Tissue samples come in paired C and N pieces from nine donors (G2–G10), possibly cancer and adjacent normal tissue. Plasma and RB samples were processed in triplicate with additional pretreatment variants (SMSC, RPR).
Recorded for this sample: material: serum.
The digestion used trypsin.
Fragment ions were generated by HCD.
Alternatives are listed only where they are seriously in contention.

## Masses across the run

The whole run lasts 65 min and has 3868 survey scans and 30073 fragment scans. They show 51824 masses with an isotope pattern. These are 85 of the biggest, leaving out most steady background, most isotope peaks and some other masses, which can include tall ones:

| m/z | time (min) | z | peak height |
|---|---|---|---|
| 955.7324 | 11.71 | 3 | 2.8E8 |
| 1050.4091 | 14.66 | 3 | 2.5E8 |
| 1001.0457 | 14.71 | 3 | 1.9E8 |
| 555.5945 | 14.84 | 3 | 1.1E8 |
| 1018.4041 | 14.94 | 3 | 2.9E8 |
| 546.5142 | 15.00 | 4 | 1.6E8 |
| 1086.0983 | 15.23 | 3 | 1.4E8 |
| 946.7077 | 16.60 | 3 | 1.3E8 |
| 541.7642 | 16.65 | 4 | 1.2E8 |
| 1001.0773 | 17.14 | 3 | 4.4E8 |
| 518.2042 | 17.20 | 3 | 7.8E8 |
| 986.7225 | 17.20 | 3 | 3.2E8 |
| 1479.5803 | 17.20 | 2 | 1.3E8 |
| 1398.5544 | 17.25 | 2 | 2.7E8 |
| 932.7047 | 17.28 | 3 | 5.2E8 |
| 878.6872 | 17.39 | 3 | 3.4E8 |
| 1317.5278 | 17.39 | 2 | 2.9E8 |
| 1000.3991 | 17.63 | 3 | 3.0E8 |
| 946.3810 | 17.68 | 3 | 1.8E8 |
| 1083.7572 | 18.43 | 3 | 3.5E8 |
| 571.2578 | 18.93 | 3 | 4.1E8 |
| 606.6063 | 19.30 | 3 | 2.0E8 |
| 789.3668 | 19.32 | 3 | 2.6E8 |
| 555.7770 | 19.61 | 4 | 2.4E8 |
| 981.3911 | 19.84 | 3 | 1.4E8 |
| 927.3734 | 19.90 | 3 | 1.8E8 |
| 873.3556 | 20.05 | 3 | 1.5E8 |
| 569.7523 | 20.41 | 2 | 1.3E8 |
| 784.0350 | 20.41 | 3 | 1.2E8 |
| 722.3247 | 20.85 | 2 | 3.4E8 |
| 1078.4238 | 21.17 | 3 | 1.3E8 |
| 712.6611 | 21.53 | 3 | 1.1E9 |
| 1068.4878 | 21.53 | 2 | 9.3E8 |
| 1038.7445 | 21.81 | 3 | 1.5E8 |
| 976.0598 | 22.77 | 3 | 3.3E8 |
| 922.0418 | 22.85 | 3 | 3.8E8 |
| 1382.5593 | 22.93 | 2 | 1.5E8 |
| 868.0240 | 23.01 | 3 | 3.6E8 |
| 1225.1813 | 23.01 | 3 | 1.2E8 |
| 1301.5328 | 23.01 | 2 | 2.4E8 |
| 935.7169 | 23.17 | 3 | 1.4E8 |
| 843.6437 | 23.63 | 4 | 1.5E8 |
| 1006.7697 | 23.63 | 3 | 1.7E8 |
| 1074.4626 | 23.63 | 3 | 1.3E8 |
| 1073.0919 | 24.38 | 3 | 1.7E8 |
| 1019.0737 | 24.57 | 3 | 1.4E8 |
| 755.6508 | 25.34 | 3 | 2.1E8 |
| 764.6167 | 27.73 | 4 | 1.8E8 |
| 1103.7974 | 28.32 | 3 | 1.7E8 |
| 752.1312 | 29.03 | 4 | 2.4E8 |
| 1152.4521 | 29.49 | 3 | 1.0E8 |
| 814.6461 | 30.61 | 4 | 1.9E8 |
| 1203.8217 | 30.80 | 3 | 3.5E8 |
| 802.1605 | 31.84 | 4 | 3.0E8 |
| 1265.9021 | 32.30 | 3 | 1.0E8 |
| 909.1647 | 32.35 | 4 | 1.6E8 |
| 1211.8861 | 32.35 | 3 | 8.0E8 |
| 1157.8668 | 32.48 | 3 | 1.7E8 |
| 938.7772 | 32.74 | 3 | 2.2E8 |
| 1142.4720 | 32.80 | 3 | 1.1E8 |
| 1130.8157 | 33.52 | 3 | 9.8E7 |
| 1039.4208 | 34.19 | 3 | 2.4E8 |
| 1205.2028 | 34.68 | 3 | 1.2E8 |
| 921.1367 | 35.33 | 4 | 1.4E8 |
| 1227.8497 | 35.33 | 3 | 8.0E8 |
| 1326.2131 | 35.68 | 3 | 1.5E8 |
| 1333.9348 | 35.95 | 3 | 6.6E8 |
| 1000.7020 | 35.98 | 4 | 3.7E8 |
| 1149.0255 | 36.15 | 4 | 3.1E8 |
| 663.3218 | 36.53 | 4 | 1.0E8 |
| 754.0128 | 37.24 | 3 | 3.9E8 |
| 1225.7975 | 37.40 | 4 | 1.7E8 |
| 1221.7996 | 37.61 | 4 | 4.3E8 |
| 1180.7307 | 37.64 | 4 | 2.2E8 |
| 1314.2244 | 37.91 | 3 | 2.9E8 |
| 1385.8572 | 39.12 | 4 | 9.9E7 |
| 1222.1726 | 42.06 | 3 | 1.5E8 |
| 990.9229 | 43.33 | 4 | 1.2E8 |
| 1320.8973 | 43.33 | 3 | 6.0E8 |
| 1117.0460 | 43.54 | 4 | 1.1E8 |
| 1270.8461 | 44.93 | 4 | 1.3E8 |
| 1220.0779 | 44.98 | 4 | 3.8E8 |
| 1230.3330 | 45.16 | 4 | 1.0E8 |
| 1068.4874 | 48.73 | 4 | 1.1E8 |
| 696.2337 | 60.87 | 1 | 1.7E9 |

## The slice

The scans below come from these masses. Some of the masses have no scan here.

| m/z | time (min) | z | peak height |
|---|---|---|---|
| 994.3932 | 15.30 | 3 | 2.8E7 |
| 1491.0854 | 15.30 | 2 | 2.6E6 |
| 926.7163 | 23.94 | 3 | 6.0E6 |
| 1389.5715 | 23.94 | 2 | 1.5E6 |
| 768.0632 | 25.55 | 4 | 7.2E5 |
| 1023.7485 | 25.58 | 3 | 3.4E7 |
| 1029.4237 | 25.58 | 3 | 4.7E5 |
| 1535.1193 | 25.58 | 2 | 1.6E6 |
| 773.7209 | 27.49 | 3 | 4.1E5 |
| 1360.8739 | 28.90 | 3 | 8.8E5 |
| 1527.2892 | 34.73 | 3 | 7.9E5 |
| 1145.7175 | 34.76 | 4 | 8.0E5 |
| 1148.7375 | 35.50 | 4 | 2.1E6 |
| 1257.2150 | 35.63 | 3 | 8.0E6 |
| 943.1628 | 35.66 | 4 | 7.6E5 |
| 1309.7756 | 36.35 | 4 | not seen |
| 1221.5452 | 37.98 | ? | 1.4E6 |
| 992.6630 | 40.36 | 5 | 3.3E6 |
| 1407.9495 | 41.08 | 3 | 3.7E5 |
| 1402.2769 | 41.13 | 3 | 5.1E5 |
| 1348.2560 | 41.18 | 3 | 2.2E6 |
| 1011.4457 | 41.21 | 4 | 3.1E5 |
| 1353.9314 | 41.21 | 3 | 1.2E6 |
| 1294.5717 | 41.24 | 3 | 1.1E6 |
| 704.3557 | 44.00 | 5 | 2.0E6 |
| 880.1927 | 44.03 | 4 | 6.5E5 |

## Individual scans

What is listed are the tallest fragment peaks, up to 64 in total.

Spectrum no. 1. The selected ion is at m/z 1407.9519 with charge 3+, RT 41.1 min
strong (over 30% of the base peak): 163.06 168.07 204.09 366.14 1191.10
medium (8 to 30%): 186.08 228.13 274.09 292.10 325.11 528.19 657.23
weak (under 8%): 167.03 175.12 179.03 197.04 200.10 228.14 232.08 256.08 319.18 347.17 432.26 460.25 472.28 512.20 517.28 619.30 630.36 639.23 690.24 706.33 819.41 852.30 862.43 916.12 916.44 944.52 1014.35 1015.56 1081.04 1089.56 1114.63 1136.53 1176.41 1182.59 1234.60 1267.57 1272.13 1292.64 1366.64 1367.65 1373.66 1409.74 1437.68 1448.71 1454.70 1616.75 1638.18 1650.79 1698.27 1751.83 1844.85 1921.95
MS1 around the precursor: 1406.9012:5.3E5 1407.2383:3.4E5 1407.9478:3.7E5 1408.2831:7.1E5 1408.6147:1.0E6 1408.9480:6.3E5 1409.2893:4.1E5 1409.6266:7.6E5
Interpreted peaks: {"175.12": "y1 +R", "619.30": "y5", "706.33": "y6 +S", "819.41": "y7 +L", "1234.60": "y11", "200.10": "b3 +AGA", "347.17": "b4 +F", "460.25": "b5 +L", "517.28": "b6 +G", "630.36": "b7 +L", "944.52": "b10 +TNV", "1015.56": "b11 +A", "1114.63": "b12 +V", "319.18": "a4", "432.26": "a5", "168.07": "oxonium HexNAc-2H2O", "186.08": "oxonium HexNAc-H2O", "204.09": "oxonium HexNAc", "274.09": "oxonium NeuAc-H2O", "292.10": "oxonium NeuAc", "366.14": "oxonium HexHexNAc", "512.20": "oxonium HexHexNAcFuc", "528.19": "oxonium Hex2HexNAc", "657.23": "oxonium HexHexNAcNeuAc", "916.12": "Y3+++", "1089.56": "Y0++", "1191.10": "Y1++", "1292.64": "Y2++", "1373.66": "Y3++", "1454.70": "Y4++"}
Peptide matches: {"AGAFLGLTNVAVMNLSGNC(cam)LR, glycosylated (about 2044 Da of glycan, composition uncertain)": 0.90}

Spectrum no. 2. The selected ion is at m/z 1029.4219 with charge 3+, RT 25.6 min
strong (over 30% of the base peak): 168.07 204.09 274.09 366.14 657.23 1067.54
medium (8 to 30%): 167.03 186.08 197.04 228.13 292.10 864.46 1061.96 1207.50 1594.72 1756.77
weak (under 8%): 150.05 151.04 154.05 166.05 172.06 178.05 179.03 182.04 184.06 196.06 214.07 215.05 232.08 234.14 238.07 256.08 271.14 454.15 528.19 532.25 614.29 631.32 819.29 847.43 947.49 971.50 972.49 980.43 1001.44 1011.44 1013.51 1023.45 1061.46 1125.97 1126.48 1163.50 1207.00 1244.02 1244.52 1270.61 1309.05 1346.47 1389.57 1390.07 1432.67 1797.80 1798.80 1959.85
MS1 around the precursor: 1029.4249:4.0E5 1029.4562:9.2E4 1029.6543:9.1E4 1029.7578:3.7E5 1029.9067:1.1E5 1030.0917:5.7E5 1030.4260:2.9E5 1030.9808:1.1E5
Interpreted peaks: {"234.14": "y2 +SK", "271.14": "b3 +GVN", "532.25": "b5 +FN", "631.32": "b6 +V", "614.29": "b6-NH3", "168.07": "oxonium HexNAc-2H2O", "186.08": "oxonium HexNAc-H2O", "204.09": "oxonium HexNAc", "274.09": "oxonium NeuAc-H2O", "292.10": "oxonium NeuAc", "366.14": "oxonium HexHexNAc", "528.19": "oxonium Hex2HexNAc", "657.23": "oxonium HexHexNAcNeuAc", "864.46": "Y0", "1067.54": "Y1", "1270.61": "Y2", "1432.67": "Y3", "1594.72": "Y4", "1756.77": "Y5"}
Peptide matches: {"GVNFNVSK plus an N-glycan near 2222 Da; its composition is open": 0.90}

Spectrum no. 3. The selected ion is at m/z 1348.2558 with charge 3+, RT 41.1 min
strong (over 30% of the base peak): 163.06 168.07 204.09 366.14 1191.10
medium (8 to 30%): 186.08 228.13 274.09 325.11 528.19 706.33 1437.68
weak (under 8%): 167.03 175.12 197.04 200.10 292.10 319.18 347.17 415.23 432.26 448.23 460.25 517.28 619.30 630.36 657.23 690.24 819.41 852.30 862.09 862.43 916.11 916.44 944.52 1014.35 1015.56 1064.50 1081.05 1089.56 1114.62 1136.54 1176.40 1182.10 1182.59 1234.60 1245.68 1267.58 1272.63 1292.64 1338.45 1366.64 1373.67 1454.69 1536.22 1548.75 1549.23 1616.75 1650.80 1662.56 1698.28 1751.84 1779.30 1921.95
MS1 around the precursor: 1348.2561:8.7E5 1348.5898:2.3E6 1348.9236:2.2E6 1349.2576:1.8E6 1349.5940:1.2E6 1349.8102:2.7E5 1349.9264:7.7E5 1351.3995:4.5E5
Interpreted peaks: {"175.12": "y1 +R", "448.23": "y3 +C(cam)L", "619.30": "y5 +GN", "706.33": "y6 +S", "819.41": "y7 +L", "1064.50": "y9 +MN", "1234.60": "y11 +AV", "1548.75": "y14 +TNV", "200.10": "b3 +AGA", "347.17": "b4 +F", "460.25": "b5 +L", "517.28": "b6 +G", "630.36": "b7 +L", "944.52": "b10 +TNV", "1015.56": "b11 +A", "1114.62": "b12 +V", "319.18": "a4", "432.26": "a5", "168.07": "oxonium HexNAc-2H2O", "186.08": "oxonium HexNAc-H2O", "204.09": "oxonium HexNAc", "366.14": "oxonium HexHexNAc", "528.19": "oxonium Hex2HexNAc", "862.09": "Y2+++", "916.11": "Y3+++", "1089.56": "Y0++", "1191.10": "Y1++", "1292.64": "Y2++", "1373.67": "Y3++", "1454.69": "Y4++", "228.13": "internal NL", "862.43": "Y2+++ isotope", "916.44": "Y3+++ isotope"}
Peptide matches: {"AGAFLGLTNVAVMNLSGNC(cam)LR with an N-glycan of about 1865 Da, composition not settled": 0.90}

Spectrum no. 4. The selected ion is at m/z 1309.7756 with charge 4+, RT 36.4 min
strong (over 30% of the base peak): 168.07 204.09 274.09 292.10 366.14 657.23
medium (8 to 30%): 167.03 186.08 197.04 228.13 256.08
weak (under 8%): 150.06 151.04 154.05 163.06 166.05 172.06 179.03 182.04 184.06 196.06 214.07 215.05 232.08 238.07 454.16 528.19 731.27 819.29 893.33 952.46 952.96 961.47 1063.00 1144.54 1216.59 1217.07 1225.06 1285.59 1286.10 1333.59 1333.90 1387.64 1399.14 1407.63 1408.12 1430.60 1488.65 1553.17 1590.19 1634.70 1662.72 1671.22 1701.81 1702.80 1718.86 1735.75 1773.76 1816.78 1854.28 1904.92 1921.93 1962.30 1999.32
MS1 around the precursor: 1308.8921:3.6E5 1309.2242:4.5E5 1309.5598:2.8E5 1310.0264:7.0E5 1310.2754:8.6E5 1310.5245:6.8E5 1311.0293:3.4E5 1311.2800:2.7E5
Interpreted peaks: none made
Peptide matches: unidentified

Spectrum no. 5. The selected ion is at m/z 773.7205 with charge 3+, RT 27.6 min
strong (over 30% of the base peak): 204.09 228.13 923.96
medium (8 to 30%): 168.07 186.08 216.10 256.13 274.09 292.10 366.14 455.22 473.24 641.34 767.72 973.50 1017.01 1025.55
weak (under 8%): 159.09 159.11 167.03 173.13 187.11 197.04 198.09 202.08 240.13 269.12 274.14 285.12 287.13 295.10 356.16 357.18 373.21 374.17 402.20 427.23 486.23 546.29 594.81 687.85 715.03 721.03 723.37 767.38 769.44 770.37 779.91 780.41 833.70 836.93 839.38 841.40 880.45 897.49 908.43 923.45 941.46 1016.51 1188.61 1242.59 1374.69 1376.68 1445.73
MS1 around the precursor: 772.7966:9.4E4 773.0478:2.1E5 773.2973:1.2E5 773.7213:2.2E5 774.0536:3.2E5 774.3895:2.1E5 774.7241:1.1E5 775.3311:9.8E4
Interpreted peaks: {"641.34": "y6", "769.44": "y7 +K", "897.49": "y8 +Q", "1025.55": "y9 +Q", "1188.61": "y10 +Y", "594.81": "y10++", "1374.69": "y11 +W", "687.85": "y11++", "1445.73": "y12 +A", "723.37": "y12++", "779.91": "y13++ +L", "836.93": "y14++ +N", "880.45": "y15++ +S", "923.96": "y16++ +S", "973.50": "y17++ +V", "1017.01": "y18++ +S", "721.03": "y19+++ +Q", "287.13": "b3 +ASQ", "374.17": "b4 +S", "473.24": "b5 +V", "269.12": "b3-H2O", "356.16": "b4-H2O", "455.22": "b5-H2O", "767.72": "prec-H2O+++", "256.13": "internal SVS-H2O", "274.14": "internal SVS", "402.20": "internal SQSV", "427.23": "internal QKP(ox)G", "159.09": "immonium W", "780.41": "y13++ isotope"}
Peptide matches: {"ASQSVSSNLAWYQQKP(ox)GQAPR": 0.70, "ASQSVSSNLAWYQQKPGQAP(ox)R": 0.05, "something else": 0.25}
Too few site-determining ions to place the modification firmly.

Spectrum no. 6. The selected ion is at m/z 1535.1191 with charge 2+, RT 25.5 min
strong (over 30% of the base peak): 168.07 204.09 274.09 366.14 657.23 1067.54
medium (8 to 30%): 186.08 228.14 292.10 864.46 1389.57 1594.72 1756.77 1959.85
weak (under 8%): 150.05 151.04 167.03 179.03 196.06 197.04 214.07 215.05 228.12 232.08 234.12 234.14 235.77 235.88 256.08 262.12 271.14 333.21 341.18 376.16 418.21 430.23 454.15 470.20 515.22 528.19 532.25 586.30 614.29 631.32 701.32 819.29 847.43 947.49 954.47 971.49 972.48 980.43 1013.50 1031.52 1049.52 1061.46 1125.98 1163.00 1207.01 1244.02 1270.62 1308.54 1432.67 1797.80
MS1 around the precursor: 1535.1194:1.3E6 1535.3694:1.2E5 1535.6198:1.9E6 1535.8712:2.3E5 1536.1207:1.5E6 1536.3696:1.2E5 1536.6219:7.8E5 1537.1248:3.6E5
Interpreted peaks: {"234.14": "y2 +SK", "333.21": "y3 +V", "271.14": "b3 +GVN", "418.21": "b4 +F", "532.25": "b5 +N", "631.32": "b6 +V", "430.23": "y4-NH3", "515.22": "b5-NH3", "614.29": "b6-NH3", "701.32": "b7-NH3", "168.07": "oxonium HexNAc-2H2O", "186.08": "oxonium HexNAc-H2O", "204.09": "oxonium HexNAc", "274.09": "oxonium NeuAc-H2O", "292.10": "oxonium NeuAc", "366.14": "oxonium HexHexNAc", "528.19": "oxonium Hex2HexNAc", "657.23": "oxonium HexHexNAcNeuAc", "864.46": "Y0", "1067.54": "Y1", "1270.62": "Y2", "1432.67": "Y3", "1594.72": "Y4", "1756.77": "Y5", "234.12": "internal NF-CO", "262.12": "internal NF", "376.16": "internal NFN"}
Peptide matches: {"GVNFN(HexNAc4Hex5NeuAc2)VSK": 0.90}

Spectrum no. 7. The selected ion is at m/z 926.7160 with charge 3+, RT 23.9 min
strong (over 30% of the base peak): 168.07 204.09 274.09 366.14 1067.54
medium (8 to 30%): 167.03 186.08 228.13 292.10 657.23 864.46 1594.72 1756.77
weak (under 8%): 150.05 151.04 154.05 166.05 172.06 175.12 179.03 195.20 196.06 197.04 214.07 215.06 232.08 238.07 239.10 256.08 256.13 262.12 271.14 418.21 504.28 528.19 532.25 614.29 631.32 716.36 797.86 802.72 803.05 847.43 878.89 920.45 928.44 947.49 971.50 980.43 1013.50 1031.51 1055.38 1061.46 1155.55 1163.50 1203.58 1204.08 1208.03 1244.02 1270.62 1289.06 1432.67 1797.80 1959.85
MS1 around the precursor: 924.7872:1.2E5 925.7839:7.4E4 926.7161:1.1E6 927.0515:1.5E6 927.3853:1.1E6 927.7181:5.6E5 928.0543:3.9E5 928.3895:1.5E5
Interpreted peaks: {"271.14": "b3 +GVN", "418.21": "b4 +F", "532.25": "b5 +N", "631.32": "b6 +V", "614.29": "b6-NH3", "168.07": "oxonium HexNAc-2H2O", "186.08": "oxonium HexNAc-H2O", "204.09": "oxonium HexNAc", "274.09": "oxonium NeuAc-H2O", "292.10": "oxonium NeuAc", "366.14": "oxonium HexHexNAc", "528.19": "oxonium Hex2HexNAc", "657.23": "oxonium HexHexNAcNeuAc", "797.86": "Y4++", "864.46": "Y0", "878.89": "Y5++", "1067.54": "Y1", "1270.62": "Y2", "1432.67": "Y3", "1594.72": "Y4", "1756.77": "Y5", "262.12": "internal NF"}
Peptide matches: {"GVNFN(HexNAc4Hex5NeuAc1)VSK": 0.90}

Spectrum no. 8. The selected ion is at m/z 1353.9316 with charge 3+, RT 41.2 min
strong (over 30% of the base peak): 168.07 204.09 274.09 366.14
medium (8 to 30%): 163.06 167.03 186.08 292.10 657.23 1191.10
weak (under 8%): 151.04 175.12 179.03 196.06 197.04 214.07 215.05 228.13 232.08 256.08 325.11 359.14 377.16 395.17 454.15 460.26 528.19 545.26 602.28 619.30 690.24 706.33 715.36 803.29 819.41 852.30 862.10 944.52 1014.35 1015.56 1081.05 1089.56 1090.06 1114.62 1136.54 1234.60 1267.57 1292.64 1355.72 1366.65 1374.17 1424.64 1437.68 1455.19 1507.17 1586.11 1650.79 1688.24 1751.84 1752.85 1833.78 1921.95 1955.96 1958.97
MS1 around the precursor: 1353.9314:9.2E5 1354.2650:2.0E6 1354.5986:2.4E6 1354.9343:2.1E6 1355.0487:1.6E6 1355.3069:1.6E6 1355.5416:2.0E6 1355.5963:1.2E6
Interpreted peaks: {"175.12": "y1 +R", "619.30": "y5", "706.33": "y6 +S", "819.41": "y7 +L", "1234.60": "y11", "460.26": "b5", "944.52": "b10", "1015.56": "b11 +A", "1114.62": "b12 +V", "168.07": "oxonium HexNAc-2H2O", "186.08": "oxonium HexNAc-H2O", "204.09": "oxonium HexNAc", "274.09": "oxonium NeuAc-H2O", "292.10": "oxonium NeuAc", "366.14": "oxonium HexHexNAc", "528.19": "oxonium Hex2HexNAc", "657.23": "oxonium HexHexNAcNeuAc", "862.10": "Y2+++", "1089.56": "Y0++", "1191.10": "Y1++", "1292.64": "Y2++", "228.13": "internal NL", "1090.06": "Y0++ isotope"}
Peptide matches: {"AGAFLGLTNVAVMNLSGNC(cam)LR plus an N-glycan near 1882 Da; its composition is open": 0.90}

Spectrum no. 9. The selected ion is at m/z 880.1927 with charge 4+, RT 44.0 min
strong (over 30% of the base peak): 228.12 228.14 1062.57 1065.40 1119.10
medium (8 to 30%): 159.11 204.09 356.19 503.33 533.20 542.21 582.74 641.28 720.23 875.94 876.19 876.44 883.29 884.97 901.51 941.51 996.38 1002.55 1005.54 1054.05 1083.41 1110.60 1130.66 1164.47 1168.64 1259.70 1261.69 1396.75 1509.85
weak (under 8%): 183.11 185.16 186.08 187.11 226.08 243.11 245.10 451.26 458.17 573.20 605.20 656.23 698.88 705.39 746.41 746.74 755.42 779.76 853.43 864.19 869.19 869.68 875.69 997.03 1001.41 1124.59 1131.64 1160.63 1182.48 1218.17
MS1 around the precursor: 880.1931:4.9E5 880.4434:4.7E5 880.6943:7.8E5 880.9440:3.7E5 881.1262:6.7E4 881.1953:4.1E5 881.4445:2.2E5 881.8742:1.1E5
Interpreted peaks: {"503.33": "y4", "705.39": "y6 +SD", "901.51": "y8 +PV", "451.26": "y8++", "1002.55": "y9 +T", "1130.66": "y10 +K", "1259.70": "y11 +E", "1396.75": "y12 +H", "698.88": "y12++", "1509.85": "y13 +L", "755.42": "y13++", "884.97": "y15++ +C(cam)V", "941.51": "y16++ +L", "1005.54": "y17++ +Q", "1062.57": "y18++ +N", "1119.10": "y19++ +L", "746.41": "y19+++", "1168.64": "y20++ +V", "1218.17": "y21++ +V", "1261.69": "y22++ +S", "245.10": "b2 +M(ox)P", "605.20": "b5 +C(cam)AE", "720.23": "b6 +D", "883.29": "b7 +Y", "996.38": "b8 +L", "1083.41": "b9 +S", "1182.48": "b10 +V", "997.03": "y17-NH3++", "1054.05": "y18-NH3++", "1110.60": "y19-NH3++", "656.23": "b6-CH4SO", "1065.40": "b9-H2O", "1164.47": "b10-H2O", "864.19": "prec-CH4SO++++", "875.69": "prec-H2O++++", "875.94": "prec-NH3++++", "159.11": "internal SV-CO", "187.11": "internal SV", "243.11": "internal NQ", "356.19": "internal LNQ", "458.17": "internal PC(cam)AE", "573.20": "internal PC(cam)AED", "746.74": "y19+++ isotope", "876.19": "prec-NH3++++ isotope", "876.44": "prec-NH3++++ 2nd isotope"}
Peptide matches: {"M(ox)PC(cam)AEDYLSVVLNQLC(cam)VLHEKTPVSDRVTK": 0.98}

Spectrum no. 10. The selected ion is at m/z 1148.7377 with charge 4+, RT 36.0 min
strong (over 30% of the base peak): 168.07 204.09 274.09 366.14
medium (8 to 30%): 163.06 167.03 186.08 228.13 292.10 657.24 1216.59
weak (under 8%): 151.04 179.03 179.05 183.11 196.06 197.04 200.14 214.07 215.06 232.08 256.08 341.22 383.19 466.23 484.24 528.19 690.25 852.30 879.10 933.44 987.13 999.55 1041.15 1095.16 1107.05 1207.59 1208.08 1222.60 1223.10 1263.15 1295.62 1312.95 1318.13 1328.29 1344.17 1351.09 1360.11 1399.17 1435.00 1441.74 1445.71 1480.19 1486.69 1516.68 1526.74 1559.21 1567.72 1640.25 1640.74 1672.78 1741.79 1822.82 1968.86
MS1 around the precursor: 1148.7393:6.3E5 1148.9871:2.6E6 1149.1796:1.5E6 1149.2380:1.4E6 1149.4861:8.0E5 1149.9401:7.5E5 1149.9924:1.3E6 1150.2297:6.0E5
Interpreted peaks: none made
Peptide matches: no reliable match

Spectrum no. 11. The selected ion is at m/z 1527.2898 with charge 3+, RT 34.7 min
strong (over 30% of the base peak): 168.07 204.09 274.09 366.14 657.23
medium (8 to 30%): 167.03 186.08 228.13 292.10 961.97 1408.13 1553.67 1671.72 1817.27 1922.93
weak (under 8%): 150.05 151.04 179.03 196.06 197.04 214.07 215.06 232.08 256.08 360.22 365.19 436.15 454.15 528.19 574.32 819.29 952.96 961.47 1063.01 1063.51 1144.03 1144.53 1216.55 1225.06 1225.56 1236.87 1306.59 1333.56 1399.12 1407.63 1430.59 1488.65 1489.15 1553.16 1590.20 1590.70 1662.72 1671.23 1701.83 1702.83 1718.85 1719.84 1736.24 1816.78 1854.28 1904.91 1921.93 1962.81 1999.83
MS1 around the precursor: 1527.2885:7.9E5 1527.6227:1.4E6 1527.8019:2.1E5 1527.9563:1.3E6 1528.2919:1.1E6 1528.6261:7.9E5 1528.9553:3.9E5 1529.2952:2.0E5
Interpreted peaks: {"360.22": "y3 +NVK", "574.32": "y5 +VD", "961.47": "y9", "228.13": "b2 +QV", "365.19": "b3 +H", "168.07": "oxonium HexNAc-2H2O", "186.08": "oxonium HexNAc-H2O", "204.09": "oxonium HexNAc", "274.09": "oxonium NeuAc-H2O", "292.10": "oxonium NeuAc", "366.14": "oxonium HexHexNAc", "528.19": "oxonium Hex2HexNAc", "657.23": "oxonium HexHexNAcNeuAc", "1063.01": "Y2++", "1144.03": "Y3++", "1225.06": "Y4++", "1718.85": "Y0", "1921.93": "Y1", "1063.51": "Y2++ isotope", "1144.53": "Y3++ isotope", "1225.56": "Y4++ isotope", "1719.84": "Y0 isotope", "1922.93": "Y1 isotope"}
Peptide matches: {"QVHFFVN(HexNAc5Hex6NeuAc3)ASDVDNVK": 0.90}

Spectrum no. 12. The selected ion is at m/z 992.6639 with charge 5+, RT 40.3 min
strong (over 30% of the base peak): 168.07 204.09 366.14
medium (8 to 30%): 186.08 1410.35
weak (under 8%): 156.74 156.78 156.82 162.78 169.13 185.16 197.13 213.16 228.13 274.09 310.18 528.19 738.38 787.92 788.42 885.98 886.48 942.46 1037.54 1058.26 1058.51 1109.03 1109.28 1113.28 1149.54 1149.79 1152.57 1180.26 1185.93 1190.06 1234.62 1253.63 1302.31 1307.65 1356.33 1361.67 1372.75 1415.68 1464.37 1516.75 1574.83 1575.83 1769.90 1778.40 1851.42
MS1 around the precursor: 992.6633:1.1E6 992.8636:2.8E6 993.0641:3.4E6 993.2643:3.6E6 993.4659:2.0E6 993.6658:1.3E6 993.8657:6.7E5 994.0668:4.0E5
Interpreted peaks: none made
Peptide matches: no peptide assigned

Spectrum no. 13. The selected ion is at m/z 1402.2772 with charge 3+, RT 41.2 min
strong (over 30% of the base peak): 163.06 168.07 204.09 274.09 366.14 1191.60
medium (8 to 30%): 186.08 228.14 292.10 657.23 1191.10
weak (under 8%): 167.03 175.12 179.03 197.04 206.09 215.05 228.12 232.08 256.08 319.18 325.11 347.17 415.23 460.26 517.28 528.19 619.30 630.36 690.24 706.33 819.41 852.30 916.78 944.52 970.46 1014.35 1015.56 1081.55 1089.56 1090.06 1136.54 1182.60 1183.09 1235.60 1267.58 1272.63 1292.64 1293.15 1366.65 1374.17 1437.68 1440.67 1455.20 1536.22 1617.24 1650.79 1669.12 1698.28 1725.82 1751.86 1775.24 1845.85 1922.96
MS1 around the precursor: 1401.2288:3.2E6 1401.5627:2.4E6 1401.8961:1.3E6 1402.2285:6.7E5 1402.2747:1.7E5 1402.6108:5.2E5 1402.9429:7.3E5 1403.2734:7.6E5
Interpreted peaks: {"175.12": "y1 +R", "619.30": "y5", "706.33": "y6 +S", "819.41": "y7 +L", "347.17": "b4", "460.26": "b5 +L", "517.28": "b6 +G", "630.36": "b7 +L", "944.52": "b10 +TNV", "1015.56": "b11 +A", "319.18": "a4", "168.07": "oxonium HexNAc-2H2O", "186.08": "oxonium HexNAc-H2O", "204.09": "oxonium HexNAc", "366.14": "oxonium HexHexNAc", "528.19": "oxonium Hex2HexNAc", "1089.56": "Y0++", "1191.10": "Y1++", "1292.64": "Y2++", "1090.06": "Y0++ isotope", "1191.60": "Y1++ isotope"}
Peptide matches: {"AGAFLGLTNVAVMNLSGNC(cam)LR carrying about 2027 Da of N-glycan of unsettled composition": 0.90}

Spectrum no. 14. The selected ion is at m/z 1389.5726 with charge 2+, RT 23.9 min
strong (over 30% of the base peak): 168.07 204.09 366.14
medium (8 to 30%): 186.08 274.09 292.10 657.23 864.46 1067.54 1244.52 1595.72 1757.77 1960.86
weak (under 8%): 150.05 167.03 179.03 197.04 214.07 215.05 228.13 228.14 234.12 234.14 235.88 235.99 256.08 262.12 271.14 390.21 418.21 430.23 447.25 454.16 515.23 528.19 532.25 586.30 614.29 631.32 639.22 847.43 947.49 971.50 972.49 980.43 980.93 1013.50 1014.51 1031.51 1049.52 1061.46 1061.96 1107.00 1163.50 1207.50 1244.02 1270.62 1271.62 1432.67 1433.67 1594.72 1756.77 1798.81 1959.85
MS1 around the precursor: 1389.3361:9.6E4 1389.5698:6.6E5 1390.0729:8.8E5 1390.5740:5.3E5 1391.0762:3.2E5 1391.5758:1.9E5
Interpreted peaks: {"234.14": "y2 +SK", "447.25": "y4 +NV", "271.14": "b3 +GVN", "418.21": "b4 +F", "532.25": "b5 +N", "631.32": "b6 +V", "430.23": "y4-NH3", "515.23": "b5-NH3", "614.29": "b6-NH3", "390.21": "a4", "168.07": "oxonium HexNAc-2H2O", "186.08": "oxonium HexNAc-H2O", "204.09": "oxonium HexNAc", "274.09": "oxonium NeuAc-H2O", "292.10": "oxonium NeuAc", "366.14": "oxonium HexHexNAc", "528.19": "oxonium Hex2HexNAc", "657.23": "oxonium HexHexNAcNeuAc", "864.46": "Y0", "1067.54": "Y1", "1270.62": "Y2", "1432.67": "Y3", "1594.72": "Y4", "1756.77": "Y5", "234.12": "internal NF-CO", "262.12": "internal NF", "1271.62": "Y2 isotope", "1433.67": "Y3 isotope", "1595.72": "Y4 isotope", "1757.77": "Y5 isotope"}
Peptide matches: {"GVNFN(HexNAc4Hex5NeuAc1)VSK": 0.90}

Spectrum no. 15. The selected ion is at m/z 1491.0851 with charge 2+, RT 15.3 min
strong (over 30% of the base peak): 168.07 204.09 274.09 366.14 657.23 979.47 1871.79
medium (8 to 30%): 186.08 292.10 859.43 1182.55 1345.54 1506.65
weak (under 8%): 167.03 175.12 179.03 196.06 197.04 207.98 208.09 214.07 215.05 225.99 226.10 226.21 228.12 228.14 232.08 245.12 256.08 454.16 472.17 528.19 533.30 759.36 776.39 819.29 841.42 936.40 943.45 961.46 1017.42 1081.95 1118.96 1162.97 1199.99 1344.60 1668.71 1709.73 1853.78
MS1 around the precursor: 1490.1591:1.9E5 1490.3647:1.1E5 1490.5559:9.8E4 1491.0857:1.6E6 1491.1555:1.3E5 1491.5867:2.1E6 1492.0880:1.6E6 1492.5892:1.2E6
Interpreted peaks: {"175.12": "y1 +R", "533.30": "y5", "245.12": "y2-NH3", "168.07": "oxonium HexNAc-2H2O", "186.08": "oxonium HexNAc-H2O", "204.09": "oxonium HexNAc", "274.09": "oxonium NeuAc-H2O", "292.10": "oxonium NeuAc", "366.14": "oxonium HexHexNAc", "528.19": "oxonium Hex2HexNAc", "657.23": "oxonium HexHexNAcNeuAc", "776.39": "Y0", "979.47": "Y1", "1182.55": "Y2", "1344.60": "Y3", "1506.65": "Y4", "1668.71": "Y5"}
Peptide matches: {"EN(HexNAc4Hex5NeuAc2)GTISR": 0.90}

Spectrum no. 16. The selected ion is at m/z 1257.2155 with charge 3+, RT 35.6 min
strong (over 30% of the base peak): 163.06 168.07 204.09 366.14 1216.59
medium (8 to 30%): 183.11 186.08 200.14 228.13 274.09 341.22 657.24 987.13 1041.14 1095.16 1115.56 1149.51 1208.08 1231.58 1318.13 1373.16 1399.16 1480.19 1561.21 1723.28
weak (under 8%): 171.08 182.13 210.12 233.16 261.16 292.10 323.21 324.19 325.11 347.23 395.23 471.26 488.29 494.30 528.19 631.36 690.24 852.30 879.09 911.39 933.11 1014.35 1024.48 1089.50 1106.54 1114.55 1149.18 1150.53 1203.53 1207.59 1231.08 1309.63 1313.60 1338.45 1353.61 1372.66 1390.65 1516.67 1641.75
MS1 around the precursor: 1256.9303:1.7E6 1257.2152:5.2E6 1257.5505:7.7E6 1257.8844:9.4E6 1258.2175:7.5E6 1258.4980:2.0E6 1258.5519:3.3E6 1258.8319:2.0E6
Interpreted peaks: {"347.23": "y3 +TVK", "494.30": "y4 +F", "631.36": "y5 +H", "1150.53": "y10", "1313.60": "y11 +Y", "228.13": "b2 +QV", "341.22": "b3 +L", "488.29": "b4 +F", "210.12": "b2-H2O", "323.21": "b3-H2O", "324.19": "b3-NH3", "471.26": "b4-NH3", "200.14": "a2", "168.07": "oxonium HexNAc-2H2O", "186.08": "oxonium HexNAc-H2O", "204.09": "oxonium HexNAc", "366.14": "oxonium HexHexNAc", "528.19": "oxonium Hex2HexNAc", "879.09": "Y2+++", "933.11": "Y3+++", "987.13": "Y4+++", "1041.14": "Y5+++", "1216.59": "Y1++", "1318.13": "Y2++", "1399.16": "Y3++", "1480.19": "Y4++", "1561.21": "Y5++", "233.16": "internal LF-CO", "261.16": "internal LF"}
Peptide matches: {"QVLFLDTVYGNC(cam)STHFTVK, glycosylated (about 1541 Da of glycan, composition uncertain)": 0.90}

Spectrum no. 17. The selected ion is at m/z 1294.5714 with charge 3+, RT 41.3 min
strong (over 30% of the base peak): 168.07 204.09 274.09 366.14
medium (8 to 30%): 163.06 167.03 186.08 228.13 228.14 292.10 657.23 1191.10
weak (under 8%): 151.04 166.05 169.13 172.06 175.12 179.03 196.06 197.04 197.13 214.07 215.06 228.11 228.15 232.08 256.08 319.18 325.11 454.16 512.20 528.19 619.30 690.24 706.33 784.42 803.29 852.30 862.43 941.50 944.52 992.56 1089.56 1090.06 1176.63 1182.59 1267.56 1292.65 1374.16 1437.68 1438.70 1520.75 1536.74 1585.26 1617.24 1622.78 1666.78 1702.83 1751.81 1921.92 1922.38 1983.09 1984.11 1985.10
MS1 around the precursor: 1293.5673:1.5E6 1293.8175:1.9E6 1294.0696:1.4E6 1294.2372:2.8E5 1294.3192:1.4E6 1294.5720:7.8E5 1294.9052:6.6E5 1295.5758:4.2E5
Interpreted peaks: {"175.12": "y1 +R", "619.30": "y5", "706.33": "y6 +S", "944.52": "b10", "168.07": "oxonium HexNAc-2H2O", "186.08": "oxonium HexNAc-H2O", "204.09": "oxonium HexNAc", "366.14": "oxonium HexHexNAc", "528.19": "oxonium Hex2HexNAc", "1089.56": "Y0++", "1191.10": "Y1++", "1292.65": "Y2++", "1090.06": "Y0++ isotope"}
Peptide matches: {"AGAFLGLTNVAVMNLSGNC(cam)LR plus an N-glycan near 1703 Da; its composition is open, taking the precursor as the M+1 isotope peak": 0.90}

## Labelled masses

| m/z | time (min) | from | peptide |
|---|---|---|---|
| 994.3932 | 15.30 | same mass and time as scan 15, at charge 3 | EN(HexNAc4Hex5NeuAc2)GTISR |
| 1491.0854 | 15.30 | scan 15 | EN(HexNAc4Hex5NeuAc2)GTISR |
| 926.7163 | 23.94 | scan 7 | GVNFN(HexNAc4Hex5NeuAc1)VSK |
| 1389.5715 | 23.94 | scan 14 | GVNFN(HexNAc4Hex5NeuAc1)VSK |
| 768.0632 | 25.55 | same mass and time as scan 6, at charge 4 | GVNFN(HexNAc4Hex5NeuAc2)VSK |
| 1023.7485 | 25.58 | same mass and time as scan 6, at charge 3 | GVNFN(HexNAc4Hex5NeuAc2)VSK |
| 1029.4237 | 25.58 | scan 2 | GVNFNVSK carrying about 2222 Da of N-glycan of unsettled composition |
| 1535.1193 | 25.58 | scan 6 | GVNFN(HexNAc4Hex5NeuAc2)VSK |
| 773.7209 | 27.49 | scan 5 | ASQSVSSNLAWYQQKP(ox)GQAPR (uncertain) |
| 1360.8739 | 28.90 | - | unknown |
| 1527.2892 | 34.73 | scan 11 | QVHFFVN(HexNAc5Hex6NeuAc3)ASDVDNVK |
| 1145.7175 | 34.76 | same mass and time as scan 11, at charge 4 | QVHFFVN(HexNAc5Hex6NeuAc3)ASDVDNVK |
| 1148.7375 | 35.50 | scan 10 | unknown |
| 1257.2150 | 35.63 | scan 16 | QVLFLDTVYGNC(cam)STHFTVK, glycosylated (about 1541 Da of glycan, composition uncertain) |
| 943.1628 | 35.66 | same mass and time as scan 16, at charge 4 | QVLFLDTVYGNC(cam)STHFTVK, glycosylated (about 1541 Da of glycan, composition uncertain) |
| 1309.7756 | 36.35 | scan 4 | unknown |
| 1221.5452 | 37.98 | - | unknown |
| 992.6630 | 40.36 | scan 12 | unknown |
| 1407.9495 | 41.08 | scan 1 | AGAFLGLTNVAVMNLSGNC(cam)LR with an N-glycan of about 2044 Da, composition not settled |
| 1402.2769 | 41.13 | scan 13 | AGAFLGLTNVAVMNLSGNC(cam)LR, glycosylated (about 2027 Da of glycan, composition uncertain) |
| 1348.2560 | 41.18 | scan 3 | AGAFLGLTNVAVMNLSGNC(cam)LR plus an N-glycan near 1865 Da; its composition is open |
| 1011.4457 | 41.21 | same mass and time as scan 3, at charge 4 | AGAFLGLTNVAVMNLSGNC(cam)LR carrying about 1865 Da of N-glycan of unsettled composition |
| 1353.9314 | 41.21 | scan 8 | AGAFLGLTNVAVMNLSGNC(cam)LR plus an N-glycan near 1882 Da; its composition is open |
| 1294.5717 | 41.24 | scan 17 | AGAFLGLTNVAVMNLSGNC(cam)LR, glycosylated (about 1703 Da of glycan, composition uncertain), taking the precursor as the M+1 isotope peak |
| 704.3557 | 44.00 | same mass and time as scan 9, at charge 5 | M(ox)PC(cam)AEDYLSVVLNQLC(cam)VLHEKTPVSDRVTK |
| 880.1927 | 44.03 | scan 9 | M(ox)PC(cam)AEDYLSVVLNQLC(cam)VLHEKTPVSDRVTK |